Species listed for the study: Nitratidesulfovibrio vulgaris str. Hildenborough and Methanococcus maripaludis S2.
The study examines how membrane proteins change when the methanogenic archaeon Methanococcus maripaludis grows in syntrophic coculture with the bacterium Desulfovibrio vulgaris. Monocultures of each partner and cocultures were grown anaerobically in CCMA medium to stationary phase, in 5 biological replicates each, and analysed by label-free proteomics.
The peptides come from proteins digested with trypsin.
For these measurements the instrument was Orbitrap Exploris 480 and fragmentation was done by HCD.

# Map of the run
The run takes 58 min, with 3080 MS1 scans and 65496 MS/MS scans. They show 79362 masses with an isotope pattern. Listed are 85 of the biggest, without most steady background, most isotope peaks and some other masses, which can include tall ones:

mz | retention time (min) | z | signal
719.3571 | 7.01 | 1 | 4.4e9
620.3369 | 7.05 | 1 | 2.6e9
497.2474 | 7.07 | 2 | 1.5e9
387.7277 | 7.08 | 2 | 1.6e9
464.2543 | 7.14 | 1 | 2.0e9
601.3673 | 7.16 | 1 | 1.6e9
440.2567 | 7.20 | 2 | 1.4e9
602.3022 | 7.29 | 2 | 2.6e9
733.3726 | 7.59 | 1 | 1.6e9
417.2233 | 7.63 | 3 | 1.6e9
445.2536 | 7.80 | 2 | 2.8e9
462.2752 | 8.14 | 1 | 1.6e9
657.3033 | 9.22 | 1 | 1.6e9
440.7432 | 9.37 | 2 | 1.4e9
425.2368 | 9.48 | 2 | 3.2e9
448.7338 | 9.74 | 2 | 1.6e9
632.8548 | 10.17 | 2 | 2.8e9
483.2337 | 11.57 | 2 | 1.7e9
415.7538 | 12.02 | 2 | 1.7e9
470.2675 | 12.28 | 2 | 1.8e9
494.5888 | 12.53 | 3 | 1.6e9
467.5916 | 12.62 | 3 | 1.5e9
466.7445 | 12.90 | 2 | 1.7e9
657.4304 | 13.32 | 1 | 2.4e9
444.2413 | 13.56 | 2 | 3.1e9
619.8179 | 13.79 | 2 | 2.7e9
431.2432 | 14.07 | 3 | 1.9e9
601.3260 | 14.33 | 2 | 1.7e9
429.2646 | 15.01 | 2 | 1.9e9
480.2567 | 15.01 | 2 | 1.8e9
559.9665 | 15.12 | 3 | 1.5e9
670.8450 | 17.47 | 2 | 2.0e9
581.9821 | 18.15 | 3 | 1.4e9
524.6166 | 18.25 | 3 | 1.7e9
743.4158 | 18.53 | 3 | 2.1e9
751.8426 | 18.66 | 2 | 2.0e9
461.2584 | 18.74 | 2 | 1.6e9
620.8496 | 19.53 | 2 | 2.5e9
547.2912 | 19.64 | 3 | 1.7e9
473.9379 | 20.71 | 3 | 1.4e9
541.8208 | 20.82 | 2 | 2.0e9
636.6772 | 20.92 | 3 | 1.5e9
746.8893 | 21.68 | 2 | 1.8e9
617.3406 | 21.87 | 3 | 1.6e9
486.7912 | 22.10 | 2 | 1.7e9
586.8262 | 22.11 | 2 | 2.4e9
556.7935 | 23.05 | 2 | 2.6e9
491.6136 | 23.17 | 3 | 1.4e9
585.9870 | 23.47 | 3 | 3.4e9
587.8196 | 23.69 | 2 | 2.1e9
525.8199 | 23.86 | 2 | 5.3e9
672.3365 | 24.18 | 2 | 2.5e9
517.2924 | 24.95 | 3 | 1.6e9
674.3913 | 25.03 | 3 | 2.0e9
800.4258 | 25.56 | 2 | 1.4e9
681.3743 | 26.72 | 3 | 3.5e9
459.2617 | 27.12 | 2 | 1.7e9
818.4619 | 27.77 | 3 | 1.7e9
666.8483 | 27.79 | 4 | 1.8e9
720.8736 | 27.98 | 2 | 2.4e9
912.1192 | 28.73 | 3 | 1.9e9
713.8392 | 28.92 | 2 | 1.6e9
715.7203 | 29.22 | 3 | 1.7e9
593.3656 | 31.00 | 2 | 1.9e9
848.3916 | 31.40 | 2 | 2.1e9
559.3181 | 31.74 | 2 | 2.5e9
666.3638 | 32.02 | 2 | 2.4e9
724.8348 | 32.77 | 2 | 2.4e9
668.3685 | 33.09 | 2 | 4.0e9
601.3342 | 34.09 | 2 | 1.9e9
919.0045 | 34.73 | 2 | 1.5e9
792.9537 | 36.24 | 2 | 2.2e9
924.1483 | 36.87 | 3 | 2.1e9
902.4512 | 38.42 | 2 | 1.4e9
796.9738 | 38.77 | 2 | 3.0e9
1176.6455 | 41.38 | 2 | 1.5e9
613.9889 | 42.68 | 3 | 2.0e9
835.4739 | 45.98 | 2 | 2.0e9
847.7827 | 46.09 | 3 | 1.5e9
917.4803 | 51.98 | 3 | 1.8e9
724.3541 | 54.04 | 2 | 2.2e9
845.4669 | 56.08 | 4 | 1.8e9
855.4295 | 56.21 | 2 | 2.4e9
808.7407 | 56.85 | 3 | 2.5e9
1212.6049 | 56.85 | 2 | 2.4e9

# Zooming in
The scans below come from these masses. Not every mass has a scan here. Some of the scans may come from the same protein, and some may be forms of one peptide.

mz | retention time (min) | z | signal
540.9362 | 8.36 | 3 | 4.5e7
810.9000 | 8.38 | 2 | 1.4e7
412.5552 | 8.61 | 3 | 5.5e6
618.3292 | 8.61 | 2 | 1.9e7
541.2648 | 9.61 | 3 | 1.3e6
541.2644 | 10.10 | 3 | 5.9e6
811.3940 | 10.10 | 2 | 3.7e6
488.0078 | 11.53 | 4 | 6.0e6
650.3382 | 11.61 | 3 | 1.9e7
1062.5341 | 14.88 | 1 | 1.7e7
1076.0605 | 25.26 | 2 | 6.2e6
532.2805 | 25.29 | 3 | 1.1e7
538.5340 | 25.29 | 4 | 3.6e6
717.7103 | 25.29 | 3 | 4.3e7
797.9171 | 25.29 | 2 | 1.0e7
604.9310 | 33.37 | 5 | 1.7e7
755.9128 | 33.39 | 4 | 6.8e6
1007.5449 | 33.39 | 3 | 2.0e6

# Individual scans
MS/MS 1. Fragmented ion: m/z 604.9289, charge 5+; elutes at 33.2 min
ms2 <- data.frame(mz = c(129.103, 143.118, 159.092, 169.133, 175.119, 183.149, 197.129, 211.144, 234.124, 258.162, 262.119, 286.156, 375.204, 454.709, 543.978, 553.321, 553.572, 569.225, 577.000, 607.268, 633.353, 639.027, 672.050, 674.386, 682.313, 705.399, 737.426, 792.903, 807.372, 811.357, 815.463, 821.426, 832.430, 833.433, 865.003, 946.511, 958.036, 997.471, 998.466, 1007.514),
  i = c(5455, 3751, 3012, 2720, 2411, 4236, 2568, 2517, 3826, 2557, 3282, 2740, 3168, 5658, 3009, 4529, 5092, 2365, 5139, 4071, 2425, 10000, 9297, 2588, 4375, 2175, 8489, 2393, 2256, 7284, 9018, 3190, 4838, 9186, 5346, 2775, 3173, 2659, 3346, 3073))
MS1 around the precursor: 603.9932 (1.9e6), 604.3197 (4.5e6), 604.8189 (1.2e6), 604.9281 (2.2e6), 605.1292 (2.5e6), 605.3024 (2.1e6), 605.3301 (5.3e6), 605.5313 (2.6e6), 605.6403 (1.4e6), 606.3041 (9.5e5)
Best candidate: SQSHEIEPVVWVGKEGIEKTIEEIKR - highly likely, 90%
From: CRM domain-containing protein (MMP0155, Q6M0W3)
Assignments: 639.027 = y16³⁺, 672.050 = y17³⁺, 815.463 = y14²⁺, 737.426 = y19³⁺, 811.357 = b7, 454.709 = b8²⁺, 865.003 = y15²⁺, 577.000 = y15³⁺, 682.313 = b6, 958.036 = y16²⁺, 159.092 = imm. W, 543.978 = y14³⁺, 286.156 = internal VW, 169.133 = internal PV-CO, 674.386 = y5, 197.129 = internal PV, 258.162 = internal VW-CO, 175.119 = y1

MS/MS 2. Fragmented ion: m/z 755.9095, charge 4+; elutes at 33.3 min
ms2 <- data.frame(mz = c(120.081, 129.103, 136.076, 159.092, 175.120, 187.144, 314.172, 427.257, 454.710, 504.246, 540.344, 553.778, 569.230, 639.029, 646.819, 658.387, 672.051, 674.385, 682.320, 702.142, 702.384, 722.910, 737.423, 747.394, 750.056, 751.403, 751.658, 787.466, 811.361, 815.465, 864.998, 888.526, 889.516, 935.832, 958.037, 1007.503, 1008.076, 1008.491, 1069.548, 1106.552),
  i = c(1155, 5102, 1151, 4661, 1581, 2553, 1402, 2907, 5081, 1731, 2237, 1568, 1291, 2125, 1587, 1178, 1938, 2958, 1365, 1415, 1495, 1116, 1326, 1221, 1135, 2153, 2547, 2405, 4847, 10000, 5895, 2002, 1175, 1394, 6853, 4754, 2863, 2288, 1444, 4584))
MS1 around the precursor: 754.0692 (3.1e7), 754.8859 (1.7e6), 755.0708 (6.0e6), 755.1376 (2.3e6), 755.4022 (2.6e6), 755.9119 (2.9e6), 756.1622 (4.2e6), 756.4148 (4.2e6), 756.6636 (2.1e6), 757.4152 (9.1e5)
Same neutral mass as scan 1, in a different charge state and at about the same time. Shared peaks include scan 1's y1, y5, y14²⁺, y15²⁺, y16²⁺, y16³⁺, y17³⁺ and y19³⁺.
Best candidate: SQSHEIEPVVWVGKEGIEKTIEEIKR - almost certain, 99%
From: CRM domain-containing protein (MMP0155, Q6M0W3)
Assignments: 815.465 = y14²⁺, 958.037 = y16²⁺, 864.998 = y15²⁺, 454.710 = b8²⁺, 811.361 = b7, 159.092 = imm. W, 1106.552 = b10, 674.385 = y5, 751.658 = precursor-NH3⁴⁺, 787.466 = y6, 751.403 = precursor-H2O⁴⁺, 639.029 = y16³⁺, 888.526 = y7, 672.051 = y17³⁺, 504.246 = b9²⁺, 646.819 = b11²⁺, 175.120 = y1, 553.778 = b10²⁺, 682.320 = b6, 737.423 = y19³⁺, 569.230 = b5, 658.387 = y11²⁺, 722.910 = y12²⁺

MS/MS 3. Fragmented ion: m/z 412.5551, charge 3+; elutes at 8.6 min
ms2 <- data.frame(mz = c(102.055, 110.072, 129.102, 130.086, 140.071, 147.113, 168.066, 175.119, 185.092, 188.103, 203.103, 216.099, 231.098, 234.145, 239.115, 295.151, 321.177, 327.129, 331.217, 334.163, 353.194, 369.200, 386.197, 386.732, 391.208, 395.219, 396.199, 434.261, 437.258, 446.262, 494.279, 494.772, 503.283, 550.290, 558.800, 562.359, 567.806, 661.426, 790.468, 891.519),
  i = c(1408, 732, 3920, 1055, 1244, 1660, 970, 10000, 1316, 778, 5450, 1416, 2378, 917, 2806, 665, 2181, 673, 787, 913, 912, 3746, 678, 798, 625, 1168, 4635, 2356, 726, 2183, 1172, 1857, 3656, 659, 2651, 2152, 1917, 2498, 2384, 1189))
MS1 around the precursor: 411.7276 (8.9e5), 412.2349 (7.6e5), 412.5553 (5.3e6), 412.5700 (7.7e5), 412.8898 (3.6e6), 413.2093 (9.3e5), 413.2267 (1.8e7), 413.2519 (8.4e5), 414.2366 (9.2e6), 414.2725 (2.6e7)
Best candidate: TENTEVKISSK - almost certain, 99%
From: CRM domain-containing protein (MMP0155, Q6M0W3)
Assignments: 203.103 = a2, 129.102 = y1-H2O, 503.283 = y9²⁺, 558.800 = y10-H2O²⁺, 661.426 = y6, 790.468 = y7, 231.098 = b2, 434.261 = y4, 446.262 = y8²⁺, 321.177 = y3, 562.359 = y5, 567.806 = y10²⁺, 494.772 = y9-NH3²⁺, 147.113 = y1, 216.099 = internal NT, 102.055 = imm. E, 891.519 = y8, 494.279 = y9-H2O²⁺, 130.086 = y1-NH3, 234.145 = y2, 386.732 = y7-H2O²⁺, 331.217 = y6²⁺, 188.103 = internal NT-CO, 437.258 = y8-H2O²⁺, 327.129 = b3-H2O

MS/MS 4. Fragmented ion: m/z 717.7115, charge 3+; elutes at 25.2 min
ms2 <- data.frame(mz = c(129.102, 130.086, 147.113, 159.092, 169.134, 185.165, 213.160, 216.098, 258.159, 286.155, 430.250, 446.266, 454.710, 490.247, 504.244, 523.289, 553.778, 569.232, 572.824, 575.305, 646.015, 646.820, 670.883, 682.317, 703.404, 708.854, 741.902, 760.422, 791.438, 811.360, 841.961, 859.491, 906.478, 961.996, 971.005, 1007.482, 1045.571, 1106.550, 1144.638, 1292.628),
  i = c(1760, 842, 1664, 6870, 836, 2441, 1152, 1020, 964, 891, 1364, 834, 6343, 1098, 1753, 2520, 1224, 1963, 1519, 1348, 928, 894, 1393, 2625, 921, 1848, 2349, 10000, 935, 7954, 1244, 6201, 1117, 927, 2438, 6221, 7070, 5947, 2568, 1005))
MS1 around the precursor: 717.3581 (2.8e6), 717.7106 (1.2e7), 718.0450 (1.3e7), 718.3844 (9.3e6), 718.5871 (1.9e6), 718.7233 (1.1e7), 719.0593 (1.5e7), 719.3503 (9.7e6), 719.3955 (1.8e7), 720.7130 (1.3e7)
Against scan 1, this peptide measures about 869.50 Da lighter. Recurring here: scan 1's b6, b7 and b8²⁺. Moved by the same mass, divided by the ion's charge: scan 1's y15²⁺ to 430.250 (y8²⁺ here), y16²⁺ to 523.289 (y9²⁺ here).
Best candidate: SQSHEIEPVVWVGKEGIEK - almost certain, 99%
From: CRM domain-containing protein (MMP0155, Q6M0W3)
Assignments: 760.422 = y7, 811.360 = b7, 1045.571 = y9, 159.092 = imm. W, 454.710 = b8²⁺, 1007.482 = b9, 859.491 = y8, 1106.550 = b10, 682.317 = b6, 1144.638 = y10, 523.289 = y9²⁺, 569.232 = b5, 129.102 = y1-H2O, 504.244 = b9²⁺, 147.113 = y1, 572.824 = y10²⁺, 670.883 = y12²⁺, 430.250 = y8²⁺, 575.305 = y5, 553.778 = b10²⁺, 216.098 = b2, 1292.628 = b11, 258.159 = internal VW-CO, 646.015 = y17³⁺, 703.404 = y6, 646.820 = b11²⁺, 286.155 = internal VW, 130.086 = y1-NH3, 446.266 = y4

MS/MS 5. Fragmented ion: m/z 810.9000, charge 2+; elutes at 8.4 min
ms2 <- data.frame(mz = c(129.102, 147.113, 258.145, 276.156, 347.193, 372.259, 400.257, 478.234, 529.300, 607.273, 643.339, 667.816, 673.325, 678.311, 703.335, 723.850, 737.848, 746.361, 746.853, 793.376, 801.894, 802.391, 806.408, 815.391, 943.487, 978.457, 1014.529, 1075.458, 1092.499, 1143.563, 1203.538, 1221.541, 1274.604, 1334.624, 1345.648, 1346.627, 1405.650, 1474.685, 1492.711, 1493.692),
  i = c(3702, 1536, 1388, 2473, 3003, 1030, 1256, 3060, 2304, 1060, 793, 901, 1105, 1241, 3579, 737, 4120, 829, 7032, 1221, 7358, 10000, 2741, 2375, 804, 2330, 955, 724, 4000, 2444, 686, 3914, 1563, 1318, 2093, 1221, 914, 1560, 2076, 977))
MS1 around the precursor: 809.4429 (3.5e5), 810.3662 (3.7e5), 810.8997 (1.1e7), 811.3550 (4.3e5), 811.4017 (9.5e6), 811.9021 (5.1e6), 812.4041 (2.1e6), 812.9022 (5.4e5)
Best candidate: KSALENGDKAEMAEK - almost certain, 99%
From: CRM domain-containing protein (MMP0155, Q6M0W3)
Assignments: 802.391 = precursor-NH3²⁺, 801.894 = precursor-H2O²⁺, 746.853 = y14²⁺, 737.848 = b14²⁺, 1092.499 = y10, 1221.541 = y11, 129.102 = y1-H2O, 703.335 = y13²⁺, 478.234 = y4, 347.193 = y3, 806.408 = y7, 276.156 = y2, 1143.563 = b11, 815.391 = b8, 978.457 = y9, 529.300 = b5, 1345.648 = b13, 1492.711 = y14, 1274.604 = b12, 1474.685 = b14, 147.113 = y1, 258.145 = y2-H2O, 1334.624 = y12, 400.257 = b4, 678.311 = y6, 673.325 = b13²⁺, 607.273 = y5, 372.259 = a4, 1014.529 = b10, 1405.650 = y13, 667.816 = y12²⁺, 943.487 = b9, 643.339 = b6, 1203.538 = y11-H2O

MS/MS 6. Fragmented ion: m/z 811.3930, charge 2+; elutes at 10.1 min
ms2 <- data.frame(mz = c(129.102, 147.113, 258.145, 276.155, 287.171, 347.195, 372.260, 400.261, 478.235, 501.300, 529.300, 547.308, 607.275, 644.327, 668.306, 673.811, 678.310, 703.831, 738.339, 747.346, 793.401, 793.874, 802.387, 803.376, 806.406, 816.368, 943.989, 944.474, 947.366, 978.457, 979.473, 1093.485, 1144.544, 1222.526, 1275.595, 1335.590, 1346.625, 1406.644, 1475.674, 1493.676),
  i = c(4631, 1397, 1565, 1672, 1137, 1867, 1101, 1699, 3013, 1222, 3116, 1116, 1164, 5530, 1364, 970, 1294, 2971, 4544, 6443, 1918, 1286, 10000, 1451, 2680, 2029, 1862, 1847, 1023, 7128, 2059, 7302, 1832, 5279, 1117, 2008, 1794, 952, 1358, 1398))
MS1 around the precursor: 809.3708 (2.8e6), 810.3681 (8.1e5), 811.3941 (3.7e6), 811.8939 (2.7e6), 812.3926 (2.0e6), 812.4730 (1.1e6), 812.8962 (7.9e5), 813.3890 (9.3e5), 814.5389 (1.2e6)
Compared with scan 5, the neutral mass is about 0.99 Da heavier. The peaks in common include that scan's y1, y2, y3, y4, y5, y6, y7 and y9. Shifted by that mass: that scan's b6 to 644.327, b8 to 816.368, b9 to 944.474, b11 to 1144.544, b12 to 1275.595.
Best candidate: KSALEN[+0.9840]GDKAEMAEK - almost certain, 99%
From: CRM domain-containing protein (MMP0155, Q6M0W3)
Assignments: 802.387 = precursor-H2O²⁺, 1093.485 = y10, 978.457 = y9, 747.346 = y14²⁺, 644.327 = b6, 1222.526 = y11, 129.102 = y1-H2O, 738.339 = b14²⁺, 529.300 = b5, 478.235 = y4, 703.831 = y13²⁺, 806.406 = y7, 816.368 = b8, 1335.590 = y12, 347.195 = y3, 944.474 = b9, 1144.544 = b11, 1346.625 = b13, 400.261 = b4, 276.155 = y2, 258.145 = y2-H2O, 1493.676 = y14, 147.113 = y1, 668.306 = y12²⁺, 1475.674 = b14, 678.310 = y6, 501.300 = a5, 607.275 = y5, 287.171 = b3, 1275.595 = b12, 372.260 = a4, 673.811 = b13²⁺, 1406.644 = y13

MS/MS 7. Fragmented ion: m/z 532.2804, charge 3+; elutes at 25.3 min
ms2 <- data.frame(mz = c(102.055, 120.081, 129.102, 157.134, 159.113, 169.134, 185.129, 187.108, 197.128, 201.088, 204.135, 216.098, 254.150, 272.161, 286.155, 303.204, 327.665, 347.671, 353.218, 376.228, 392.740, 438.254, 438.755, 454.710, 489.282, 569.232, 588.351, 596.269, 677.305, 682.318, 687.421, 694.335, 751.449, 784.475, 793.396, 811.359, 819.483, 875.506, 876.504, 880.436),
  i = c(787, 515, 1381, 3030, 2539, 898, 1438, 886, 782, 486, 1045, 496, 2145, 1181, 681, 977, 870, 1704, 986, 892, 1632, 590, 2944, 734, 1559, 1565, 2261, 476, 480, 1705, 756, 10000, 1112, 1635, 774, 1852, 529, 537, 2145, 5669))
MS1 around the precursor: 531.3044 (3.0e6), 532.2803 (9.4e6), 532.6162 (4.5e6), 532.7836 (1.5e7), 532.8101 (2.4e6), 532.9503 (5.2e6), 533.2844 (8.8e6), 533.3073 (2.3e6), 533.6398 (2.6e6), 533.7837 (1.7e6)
Against scan 4, this peptide measures about 556.29 Da lighter. Shared peaks include scan 4's b2, b5, b6, b7 and b8²⁺. Moved by the same mass, divided by the ion's charge: scan 4's y7 to 204.135 (y2 here), y8 to 303.204 (y3 here), y9 to 489.282 (y4 here), y10 to 588.351 (y5 here), y12²⁺ to 392.740 (y7²⁺ here).
Best candidate: SQSHEIEPVVWVGK - almost certain, 99%
From: CRM domain-containing protein (MMP0155, Q6M0W3)
Assignments: 588.351 = y5, 811.359 = b7, 682.318 = b6, 784.475 = y7, 392.740 = y7²⁺, 569.232 = b5, 489.282 = y4, 129.102 = y1-H2O, 204.135 = y2, 303.204 = y3, 187.108 = y2-NH3, 102.055 = imm. E, 687.421 = y6, 454.710 = b8²⁺, 216.098 = b2

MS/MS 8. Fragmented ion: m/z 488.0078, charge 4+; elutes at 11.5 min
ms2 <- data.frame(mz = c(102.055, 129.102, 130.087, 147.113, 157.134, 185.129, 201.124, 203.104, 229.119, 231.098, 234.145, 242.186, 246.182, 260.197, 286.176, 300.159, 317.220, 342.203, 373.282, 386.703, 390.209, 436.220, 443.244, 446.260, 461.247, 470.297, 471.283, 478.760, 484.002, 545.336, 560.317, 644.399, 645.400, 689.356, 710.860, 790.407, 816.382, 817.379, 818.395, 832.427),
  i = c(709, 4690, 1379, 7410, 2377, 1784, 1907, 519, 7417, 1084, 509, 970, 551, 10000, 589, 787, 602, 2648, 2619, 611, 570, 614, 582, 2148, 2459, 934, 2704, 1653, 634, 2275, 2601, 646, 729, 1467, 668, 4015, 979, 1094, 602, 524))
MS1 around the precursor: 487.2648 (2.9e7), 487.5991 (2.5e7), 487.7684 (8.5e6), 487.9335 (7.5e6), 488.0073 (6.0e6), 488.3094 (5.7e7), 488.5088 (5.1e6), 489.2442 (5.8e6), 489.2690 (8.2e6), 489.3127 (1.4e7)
Best candidate: KSALENGDKAEMAEKISK - about even, 60%
From: CRM domain-containing protein (MMP0155, Q6M0W3), if the peptide is right
Assignments: 147.113 = y1, 129.102 = y1-H2O, 130.087 = y1-NH3, 102.055 = imm. E, 710.860 = y13²⁺, 436.220 = y12³⁺, 234.145 = y2
Probably co-isolated: ALTEVAQSR, 2+, precursor 487.77. Ions: 185.129 = b2, 286.176 = b3, 390.209 = y3, 461.247 = y4, 560.317 = y5, 689.356 = y6, 790.407 = y7

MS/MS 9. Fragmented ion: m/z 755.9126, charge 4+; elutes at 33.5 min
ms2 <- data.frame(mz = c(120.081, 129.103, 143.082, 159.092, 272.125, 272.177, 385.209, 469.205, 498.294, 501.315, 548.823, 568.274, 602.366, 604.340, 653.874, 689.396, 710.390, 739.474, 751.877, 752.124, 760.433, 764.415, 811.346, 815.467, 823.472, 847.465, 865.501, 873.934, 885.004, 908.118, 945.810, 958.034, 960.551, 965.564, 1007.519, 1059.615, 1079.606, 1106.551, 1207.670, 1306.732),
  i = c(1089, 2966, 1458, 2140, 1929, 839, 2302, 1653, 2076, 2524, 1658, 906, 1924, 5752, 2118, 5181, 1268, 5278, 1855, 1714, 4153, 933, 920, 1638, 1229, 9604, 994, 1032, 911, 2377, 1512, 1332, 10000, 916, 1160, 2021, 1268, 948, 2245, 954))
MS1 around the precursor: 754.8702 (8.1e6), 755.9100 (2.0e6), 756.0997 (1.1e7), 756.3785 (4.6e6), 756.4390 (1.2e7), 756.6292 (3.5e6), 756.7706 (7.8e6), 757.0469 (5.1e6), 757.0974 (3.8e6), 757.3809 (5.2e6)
The same precursor as scan 2 and at about the same time. The peaks in common include scan 2's b7, b10, y14²⁺ and y16²⁺.
Best candidate: SQSHEIEPVVWVGKEGIEKTIEEIKR - about even, 60%
From: CRM domain-containing protein (MMP0155, Q6M0W3), if the peptide is right
Assignments: 159.092 = imm. W, 815.467 = y14²⁺, 958.034 = y16²⁺, 1106.551 = b10, 811.346 = b7
Probably co-isolated: AAELLKIPENQVLSASTGVIGR, 3+, precursor 756.10. Ions: 143.082 = b2, 272.125 = b3, 385.209 = b4, 498.294 = b5, 501.315 = y5, 602.366 = y6, 689.396 = y7, 739.474 = b7, 760.433 = y8, 847.465 = y9, 960.551 = y10, 965.564 = b9, 1059.615 = y11, 1079.606 = b10, 1207.670 = b11, 1306.732 = b12

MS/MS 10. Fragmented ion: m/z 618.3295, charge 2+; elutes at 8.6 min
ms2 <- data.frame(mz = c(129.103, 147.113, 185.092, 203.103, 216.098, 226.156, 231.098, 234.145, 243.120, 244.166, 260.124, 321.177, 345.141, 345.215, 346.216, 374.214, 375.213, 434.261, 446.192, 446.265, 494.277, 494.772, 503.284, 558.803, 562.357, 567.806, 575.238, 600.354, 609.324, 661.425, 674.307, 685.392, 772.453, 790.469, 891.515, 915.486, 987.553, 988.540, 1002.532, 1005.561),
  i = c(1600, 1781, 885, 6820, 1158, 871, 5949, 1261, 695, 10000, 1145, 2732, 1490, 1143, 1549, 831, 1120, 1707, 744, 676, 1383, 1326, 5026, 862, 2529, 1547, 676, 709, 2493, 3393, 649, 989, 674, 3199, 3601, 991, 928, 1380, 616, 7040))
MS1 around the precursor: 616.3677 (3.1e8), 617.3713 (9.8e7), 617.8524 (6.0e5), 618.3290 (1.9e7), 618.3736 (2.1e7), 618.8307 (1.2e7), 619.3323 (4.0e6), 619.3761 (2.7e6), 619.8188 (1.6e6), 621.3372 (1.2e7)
The same neutral mass as scan 3, in a different charge state and at about the same time. The peaks in common include scan 3's y4, y5, y6, y7, y8, y8²⁺, y9²⁺ and y10²⁺.
Best candidate: TENTEVKISSK - almost certain, 99%
From: CRM domain-containing protein (MMP0155, Q6M0W3)
Assignments: 1005.561 = y9, 203.103 = a2, 231.098 = b2, 503.284 = y9²⁺, 891.515 = y8, 661.425 = y6, 790.469 = y7, 321.177 = y3, 562.357 = y5, 609.324 = precursor-H2O²⁺, 147.113 = y1, 434.261 = y4, 129.103 = y1-H2O, 567.806 = y10²⁺, 345.141 = b3, 494.277 = y9-H2O²⁺, 988.540 = y9-NH3, 494.772 = y9-NH3²⁺, 234.145 = y2, 216.098 = internal NT, 915.486 = b8, 987.553 = y9-H2O, 558.803 = y10-H2O²⁺, 446.192 = b4, 446.265 = y8²⁺, 575.238 = b5, 772.453 = y7-H2O, 674.307 = b6

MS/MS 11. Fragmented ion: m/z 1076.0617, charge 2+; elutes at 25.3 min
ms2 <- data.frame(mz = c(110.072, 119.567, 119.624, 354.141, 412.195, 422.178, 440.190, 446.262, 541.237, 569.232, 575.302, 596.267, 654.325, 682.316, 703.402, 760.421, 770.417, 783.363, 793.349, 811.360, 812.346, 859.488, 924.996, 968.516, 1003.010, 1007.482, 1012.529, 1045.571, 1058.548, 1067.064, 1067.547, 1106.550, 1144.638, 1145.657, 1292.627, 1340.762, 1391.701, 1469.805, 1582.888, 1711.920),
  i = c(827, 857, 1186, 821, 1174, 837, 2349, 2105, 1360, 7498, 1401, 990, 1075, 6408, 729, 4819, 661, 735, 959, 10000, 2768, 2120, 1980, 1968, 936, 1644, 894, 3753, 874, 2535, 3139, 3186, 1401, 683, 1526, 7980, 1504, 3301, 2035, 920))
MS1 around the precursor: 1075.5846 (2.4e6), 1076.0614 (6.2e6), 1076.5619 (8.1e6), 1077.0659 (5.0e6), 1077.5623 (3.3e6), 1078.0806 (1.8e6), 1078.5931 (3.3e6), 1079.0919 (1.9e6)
The same neutral mass as scan 4, in a different charge state and at about the same time. Shared peaks include scan 4's b11, y4, y5, y6, y7, y8, y9 and y10.
Best candidate: SQSHEIEPVVWVGKEGIEK - almost certain, 99%
From: CRM domain-containing protein (MMP0155, Q6M0W3)
Assignments: 811.360 = b7, 1340.762 = y12, 569.232 = b5, 682.316 = b6, 760.421 = y7, 1045.571 = y9, 1469.805 = y13, 1106.550 = b10, 1067.547 = precursor-NH3²⁺, 1067.064 = precursor-H2O²⁺, 440.190 = b4, 859.488 = y8, 446.262 = y4, 1582.888 = y14, 924.996 = y16²⁺, 968.516 = y17²⁺, 1007.482 = b9, 1292.627 = b11, 1391.701 = b12, 575.302 = y5, 1144.638 = y10, 541.237 = a5, 412.195 = a4, 654.325 = a6, 793.349 = b7-H2O, 1003.010 = b18²⁺, 1711.920 = y15, 422.178 = b4-H2O, 110.072 = imm. H, 354.141 = internal SHE, 783.363 = a7, 703.402 = y6

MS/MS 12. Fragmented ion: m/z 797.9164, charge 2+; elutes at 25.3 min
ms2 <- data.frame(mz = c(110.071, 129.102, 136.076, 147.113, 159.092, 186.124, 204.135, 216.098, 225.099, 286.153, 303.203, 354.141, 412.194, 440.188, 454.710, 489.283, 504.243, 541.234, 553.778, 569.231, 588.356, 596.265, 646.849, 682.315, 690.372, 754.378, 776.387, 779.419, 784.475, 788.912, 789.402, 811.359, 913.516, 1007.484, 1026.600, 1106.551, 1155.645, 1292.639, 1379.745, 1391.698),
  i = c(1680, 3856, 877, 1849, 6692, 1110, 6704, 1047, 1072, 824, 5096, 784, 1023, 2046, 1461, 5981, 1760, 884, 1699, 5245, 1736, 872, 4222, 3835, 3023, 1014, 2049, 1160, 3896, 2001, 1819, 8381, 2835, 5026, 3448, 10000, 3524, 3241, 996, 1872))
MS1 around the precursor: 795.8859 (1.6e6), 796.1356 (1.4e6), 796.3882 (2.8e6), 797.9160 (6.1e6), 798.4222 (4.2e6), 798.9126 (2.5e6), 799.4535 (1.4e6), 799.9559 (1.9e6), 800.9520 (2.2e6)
Same neutral mass as scan 7, in a different charge state and at about the same time. Recurring here: that scan's b6, b7, b8²⁺, y2, y3, y4, y5 and y7.
Best candidate: SQSHEIEPVVWVGK - almost certain, 99%
From: CRM domain-containing protein (MMP0155, Q6M0W3)
Assignments: 1106.551 = b10, 811.359 = b7, 204.135 = y2, 159.092 = imm. W, 489.283 = y4, 569.231 = b5, 303.203 = y3, 1007.484 = b9, 646.849 = y11²⁺, 784.475 = y7, 129.102 = y1-H2O, 682.315 = b6, 1155.645 = y10, 1026.600 = y9, 1292.639 = b11, 690.372 = y12²⁺, 913.516 = y8, 440.188 = b4, 788.912 = precursor-H2O²⁺, 1391.698 = b12, 147.113 = y1, 789.402 = precursor-NH3²⁺, 504.243 = b9²⁺, 588.356 = y5, 553.778 = b10²⁺, 110.071 = imm. H, 454.710 = b8²⁺, 186.124 = y2-H2O, 225.099 = internal SH, 216.098 = b2, 412.194 = a4, 1379.745 = y12, 541.234 = a5, 286.153 = internal VW, 354.141 = internal SHE

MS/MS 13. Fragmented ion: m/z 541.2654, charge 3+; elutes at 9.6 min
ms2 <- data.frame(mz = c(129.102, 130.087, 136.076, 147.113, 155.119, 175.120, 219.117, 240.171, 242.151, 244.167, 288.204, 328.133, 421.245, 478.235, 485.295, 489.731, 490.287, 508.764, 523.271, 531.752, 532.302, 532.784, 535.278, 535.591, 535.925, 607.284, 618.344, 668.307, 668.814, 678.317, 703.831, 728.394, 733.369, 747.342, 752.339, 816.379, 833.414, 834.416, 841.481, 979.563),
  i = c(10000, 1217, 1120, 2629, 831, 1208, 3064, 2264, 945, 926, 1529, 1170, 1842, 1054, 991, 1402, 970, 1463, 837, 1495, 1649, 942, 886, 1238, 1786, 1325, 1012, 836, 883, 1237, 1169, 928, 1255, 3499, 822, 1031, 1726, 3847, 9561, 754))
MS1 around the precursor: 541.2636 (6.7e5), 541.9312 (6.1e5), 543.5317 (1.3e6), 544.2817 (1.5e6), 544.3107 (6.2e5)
The same neutral mass as scan 6, at another charge and at about the same time. Recurring here: that scan's b8, y1, y4, y5, y6, y12²⁺, y13²⁺ and y14²⁺.
Best candidate: KSALEN[+0.9840]GDKAEMAEK - highly likely, 95%
From: CRM domain-containing protein (MMP0155, Q6M0W3)
Assignments: 129.102 = y1-H2O, 747.342 = y14²⁺, 147.113 = y1, 535.925 = precursor-NH3³⁺ iso1, 489.731 = y9²⁺, 607.284 = y5, 535.591 = precursor-NH3³⁺, 678.317 = y6, 130.087 = y1-NH3, 703.831 = y13²⁺, 478.235 = y4, 816.379 = b8, 668.814 = y12²⁺ iso1, 668.307 = y12²⁺

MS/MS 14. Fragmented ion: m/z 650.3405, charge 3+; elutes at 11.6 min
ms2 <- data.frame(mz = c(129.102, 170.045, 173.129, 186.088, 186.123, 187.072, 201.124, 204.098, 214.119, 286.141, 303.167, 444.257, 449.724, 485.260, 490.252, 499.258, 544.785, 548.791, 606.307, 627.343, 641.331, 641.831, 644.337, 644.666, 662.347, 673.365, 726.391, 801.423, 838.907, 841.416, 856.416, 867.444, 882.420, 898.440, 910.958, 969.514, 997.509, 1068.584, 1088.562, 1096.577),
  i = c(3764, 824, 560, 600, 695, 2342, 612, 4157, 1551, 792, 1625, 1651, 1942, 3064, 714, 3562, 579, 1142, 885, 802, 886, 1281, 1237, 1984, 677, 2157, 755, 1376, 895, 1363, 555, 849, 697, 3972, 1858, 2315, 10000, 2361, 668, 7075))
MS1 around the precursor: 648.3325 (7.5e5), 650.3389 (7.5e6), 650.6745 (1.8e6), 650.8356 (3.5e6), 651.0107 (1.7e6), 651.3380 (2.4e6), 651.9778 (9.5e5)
Best candidate: KSALENGDKAEMAEKISK - about even, 60%
From: CRM domain-containing protein (MMP0155, Q6M0W3), if the peptide is right
Assignments: 997.509 = b10-NH3, 129.102 = y1-H2O, 499.258 = b10-NH3²⁺, 644.666 = precursor-NH3³⁺, 910.958 = y17²⁺, 644.337 = precursor-H2O³⁺, 867.444 = y16²⁺

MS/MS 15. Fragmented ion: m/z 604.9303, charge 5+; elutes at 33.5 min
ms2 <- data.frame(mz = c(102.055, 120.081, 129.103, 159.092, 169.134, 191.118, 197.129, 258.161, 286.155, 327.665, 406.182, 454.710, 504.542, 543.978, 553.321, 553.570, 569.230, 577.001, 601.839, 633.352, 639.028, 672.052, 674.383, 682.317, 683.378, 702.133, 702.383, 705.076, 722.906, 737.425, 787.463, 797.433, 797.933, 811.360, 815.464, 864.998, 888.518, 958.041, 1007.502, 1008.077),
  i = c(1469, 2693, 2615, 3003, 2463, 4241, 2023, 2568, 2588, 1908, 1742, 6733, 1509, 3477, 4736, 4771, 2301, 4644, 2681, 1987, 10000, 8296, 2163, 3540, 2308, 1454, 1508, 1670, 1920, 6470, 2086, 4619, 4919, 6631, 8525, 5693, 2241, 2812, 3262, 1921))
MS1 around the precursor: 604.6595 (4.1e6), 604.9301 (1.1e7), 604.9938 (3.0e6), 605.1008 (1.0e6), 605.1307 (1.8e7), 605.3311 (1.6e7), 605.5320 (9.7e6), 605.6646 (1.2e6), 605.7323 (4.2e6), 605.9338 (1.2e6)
Same neutral mass as scan 2, at another charge and at about the same time. Shared peaks include scan 2's y7, y12²⁺, y14²⁺, y15²⁺, y16²⁺, y16³⁺, y17³⁺ and y19³⁺.
Best candidate: SQSHEIEPVVWVGKEGIEKTIEEIKR - highly likely, 90%
From: CRM domain-containing protein (MMP0155, Q6M0W3)
Assignments: 639.028 = y16³⁺, 815.464 = y14²⁺, 672.052 = y17³⁺, 454.710 = b8²⁺, 811.360 = b7, 737.425 = y19³⁺, 864.998 = y15²⁺, 577.001 = y15³⁺, 682.317 = b6, 543.978 = y14³⁺, 159.092 = imm. W, 958.041 = y16²⁺, 286.155 = internal VW, 258.161 = internal VW-CO, 169.134 = internal PV-CO, 569.230 = b5, 888.518 = y7, 674.383 = y5, 787.463 = y6, 197.129 = internal PV, 722.906 = y12²⁺, 406.182 = b7²⁺, 705.076 = y18³⁺, 102.055 = imm. E

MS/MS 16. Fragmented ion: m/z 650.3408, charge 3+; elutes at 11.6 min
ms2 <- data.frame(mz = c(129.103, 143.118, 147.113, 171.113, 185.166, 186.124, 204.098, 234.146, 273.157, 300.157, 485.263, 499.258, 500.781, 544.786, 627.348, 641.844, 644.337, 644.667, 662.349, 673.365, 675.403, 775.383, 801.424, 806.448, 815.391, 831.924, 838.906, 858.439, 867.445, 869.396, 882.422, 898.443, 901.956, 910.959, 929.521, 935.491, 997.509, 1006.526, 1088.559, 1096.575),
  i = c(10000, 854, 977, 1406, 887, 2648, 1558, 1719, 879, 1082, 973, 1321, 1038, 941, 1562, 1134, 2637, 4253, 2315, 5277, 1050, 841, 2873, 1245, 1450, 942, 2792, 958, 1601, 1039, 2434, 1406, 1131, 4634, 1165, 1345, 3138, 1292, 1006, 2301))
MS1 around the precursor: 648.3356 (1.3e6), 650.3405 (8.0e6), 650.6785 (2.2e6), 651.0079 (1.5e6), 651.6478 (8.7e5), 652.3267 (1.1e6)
Against scan 5, the neutral mass is about 328.22 Da heavier. Shared peaks include scan 5's b8 and y1. Moved by the same mass, divided by the ion's charge: scan 5's b14²⁺ to 901.956 (b17²⁺ here), y3 to 675.403 (y6 here), y4 to 806.448 (y7 here), y5 to 935.491 (y8 here), y6 to 1006.526 (y9 here).
Best candidate: KSALENGDKAEMAEKISK - almost certain, 99%
From: CRM domain-containing protein (MMP0155, Q6M0W3)
Assignments: 129.103 = y1-H2O, 910.959 = y17²⁺, 644.667 = precursor-NH3³⁺, 644.337 = precursor-H2O³⁺, 234.146 = y2, 867.445 = y16²⁺, 815.391 = b8, 935.491 = y8, 1006.526 = y9, 806.448 = y7, 901.956 = b17²⁺, 675.403 = y6, 147.113 = y1, 858.439 = b16²⁺, 831.924 = y15²⁺, 775.383 = y14²⁺

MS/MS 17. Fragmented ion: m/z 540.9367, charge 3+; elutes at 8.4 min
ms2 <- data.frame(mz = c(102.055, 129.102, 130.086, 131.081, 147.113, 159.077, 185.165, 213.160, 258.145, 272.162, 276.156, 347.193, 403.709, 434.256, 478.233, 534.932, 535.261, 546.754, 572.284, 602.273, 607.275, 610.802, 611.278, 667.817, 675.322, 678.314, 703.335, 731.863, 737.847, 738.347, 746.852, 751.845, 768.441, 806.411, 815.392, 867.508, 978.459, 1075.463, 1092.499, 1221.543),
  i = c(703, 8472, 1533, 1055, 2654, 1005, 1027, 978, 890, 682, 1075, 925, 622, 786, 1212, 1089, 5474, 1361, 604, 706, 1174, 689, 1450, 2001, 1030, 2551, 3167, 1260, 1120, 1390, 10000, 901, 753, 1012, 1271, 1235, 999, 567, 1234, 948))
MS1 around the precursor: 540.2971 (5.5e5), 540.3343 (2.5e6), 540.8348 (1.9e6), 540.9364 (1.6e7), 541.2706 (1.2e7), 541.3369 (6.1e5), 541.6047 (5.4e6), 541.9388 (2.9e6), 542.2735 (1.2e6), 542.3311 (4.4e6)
The same neutral mass as scan 5, at another charge and at about the same time. Recurring here: that scan's y6, y7, y9, y10, y11, y12²⁺, y13²⁺ and y14²⁺.
Best candidate: KSALENGDKAEMAEK - almost certain, 99%
From: CRM domain-containing protein (MMP0155, Q6M0W3)
Assignments: 746.852 = y14²⁺, 129.102 = y1-H2O, 535.261 = precursor-NH3³⁺, 703.335 = y13²⁺, 147.113 = y1, 678.314 = y6, 667.817 = y12²⁺, 130.086 = y1-NH3, 611.278 = y11²⁺, 738.347 = b14²⁺ iso1, 546.754 = y10²⁺, 815.392 = b8, 1092.499 = y10, 478.233 = y4, 607.275 = y5, 737.847 = b14²⁺, 534.932 = precursor-H2O³⁺, 276.156 = y2, 131.081 = internal SA-CO, 806.411 = y7, 159.077 = internal SA, 978.459 = y9, 1221.543 = y11, 347.193 = y3, 258.145 = y2-H2O, 602.273 = y11-H2O²⁺, 102.055 = imm. E, 272.162 = internal SAL, 403.709 = y7²⁺, 572.284 = b11²⁺

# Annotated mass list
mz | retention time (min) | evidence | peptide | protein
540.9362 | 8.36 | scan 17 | KSALENGDKAEMAEK | CRM domain-containing protein (Q6M0W3)
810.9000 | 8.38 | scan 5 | KSALENGDKAEMAEK | CRM domain-containing protein (Q6M0W3)
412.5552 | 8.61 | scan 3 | TENTEVKISSK | CRM domain-containing protein (Q6M0W3)
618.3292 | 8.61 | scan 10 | TENTEVKISSK | CRM domain-containing protein (Q6M0W3)
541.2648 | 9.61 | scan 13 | KSALEN[+0.9840]GDKAEMAEK | CRM domain-containing protein (Q6M0W3)
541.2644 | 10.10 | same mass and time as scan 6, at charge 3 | KSALEN[+0.9840]GDKAEMAEK | CRM domain-containing protein (Q6M0W3)
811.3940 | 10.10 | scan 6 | KSALEN[+0.9840]GDKAEMAEK | CRM domain-containing protein (Q6M0W3)
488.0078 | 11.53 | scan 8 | KSALENGDKAEMAEKISK (uncertain) | CRM domain-containing protein (Q6M0W3), if the peptide is right
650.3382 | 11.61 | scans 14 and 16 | KSALENGDKAEMAEKISK | CRM domain-containing protein (Q6M0W3)
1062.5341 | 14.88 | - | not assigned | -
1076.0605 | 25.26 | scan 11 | SQSHEIEPVVWVGKEGIEK | CRM domain-containing protein (Q6M0W3)
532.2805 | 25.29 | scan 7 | SQSHEIEPVVWVGK | CRM domain-containing protein (Q6M0W3)
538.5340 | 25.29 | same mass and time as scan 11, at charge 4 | SQSHEIEPVVWVGKEGIEK | CRM domain-containing protein (Q6M0W3)
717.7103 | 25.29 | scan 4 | SQSHEIEPVVWVGKEGIEK | CRM domain-containing protein (Q6M0W3)
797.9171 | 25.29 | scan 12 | SQSHEIEPVVWVGK | CRM domain-containing protein (Q6M0W3)
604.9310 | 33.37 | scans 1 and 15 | SQSHEIEPVVWVGKEGIEKTIEEIKR | CRM domain-containing protein (Q6M0W3)
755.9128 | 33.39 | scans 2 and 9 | SQSHEIEPVVWVGKEGIEKTIEEIKR | CRM domain-containing protein (Q6M0W3)
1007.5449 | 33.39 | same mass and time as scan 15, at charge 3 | SQSHEIEPVVWVGKEGIEKTIEEIKR | CRM domain-containing protein (Q6M0W3)

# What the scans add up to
- Scans 1, 2, 3, 4, 5, 6, 7, 10, 11, 12, 13, 15, 16 and 17: 6 peptides of CRM domain-containing protein (MMP0155, Q6M0W3). These scans cover residues 2-12, 19-44 and 58-75 of its 127 residues. Scans 8, 9 and 14 may belong here too.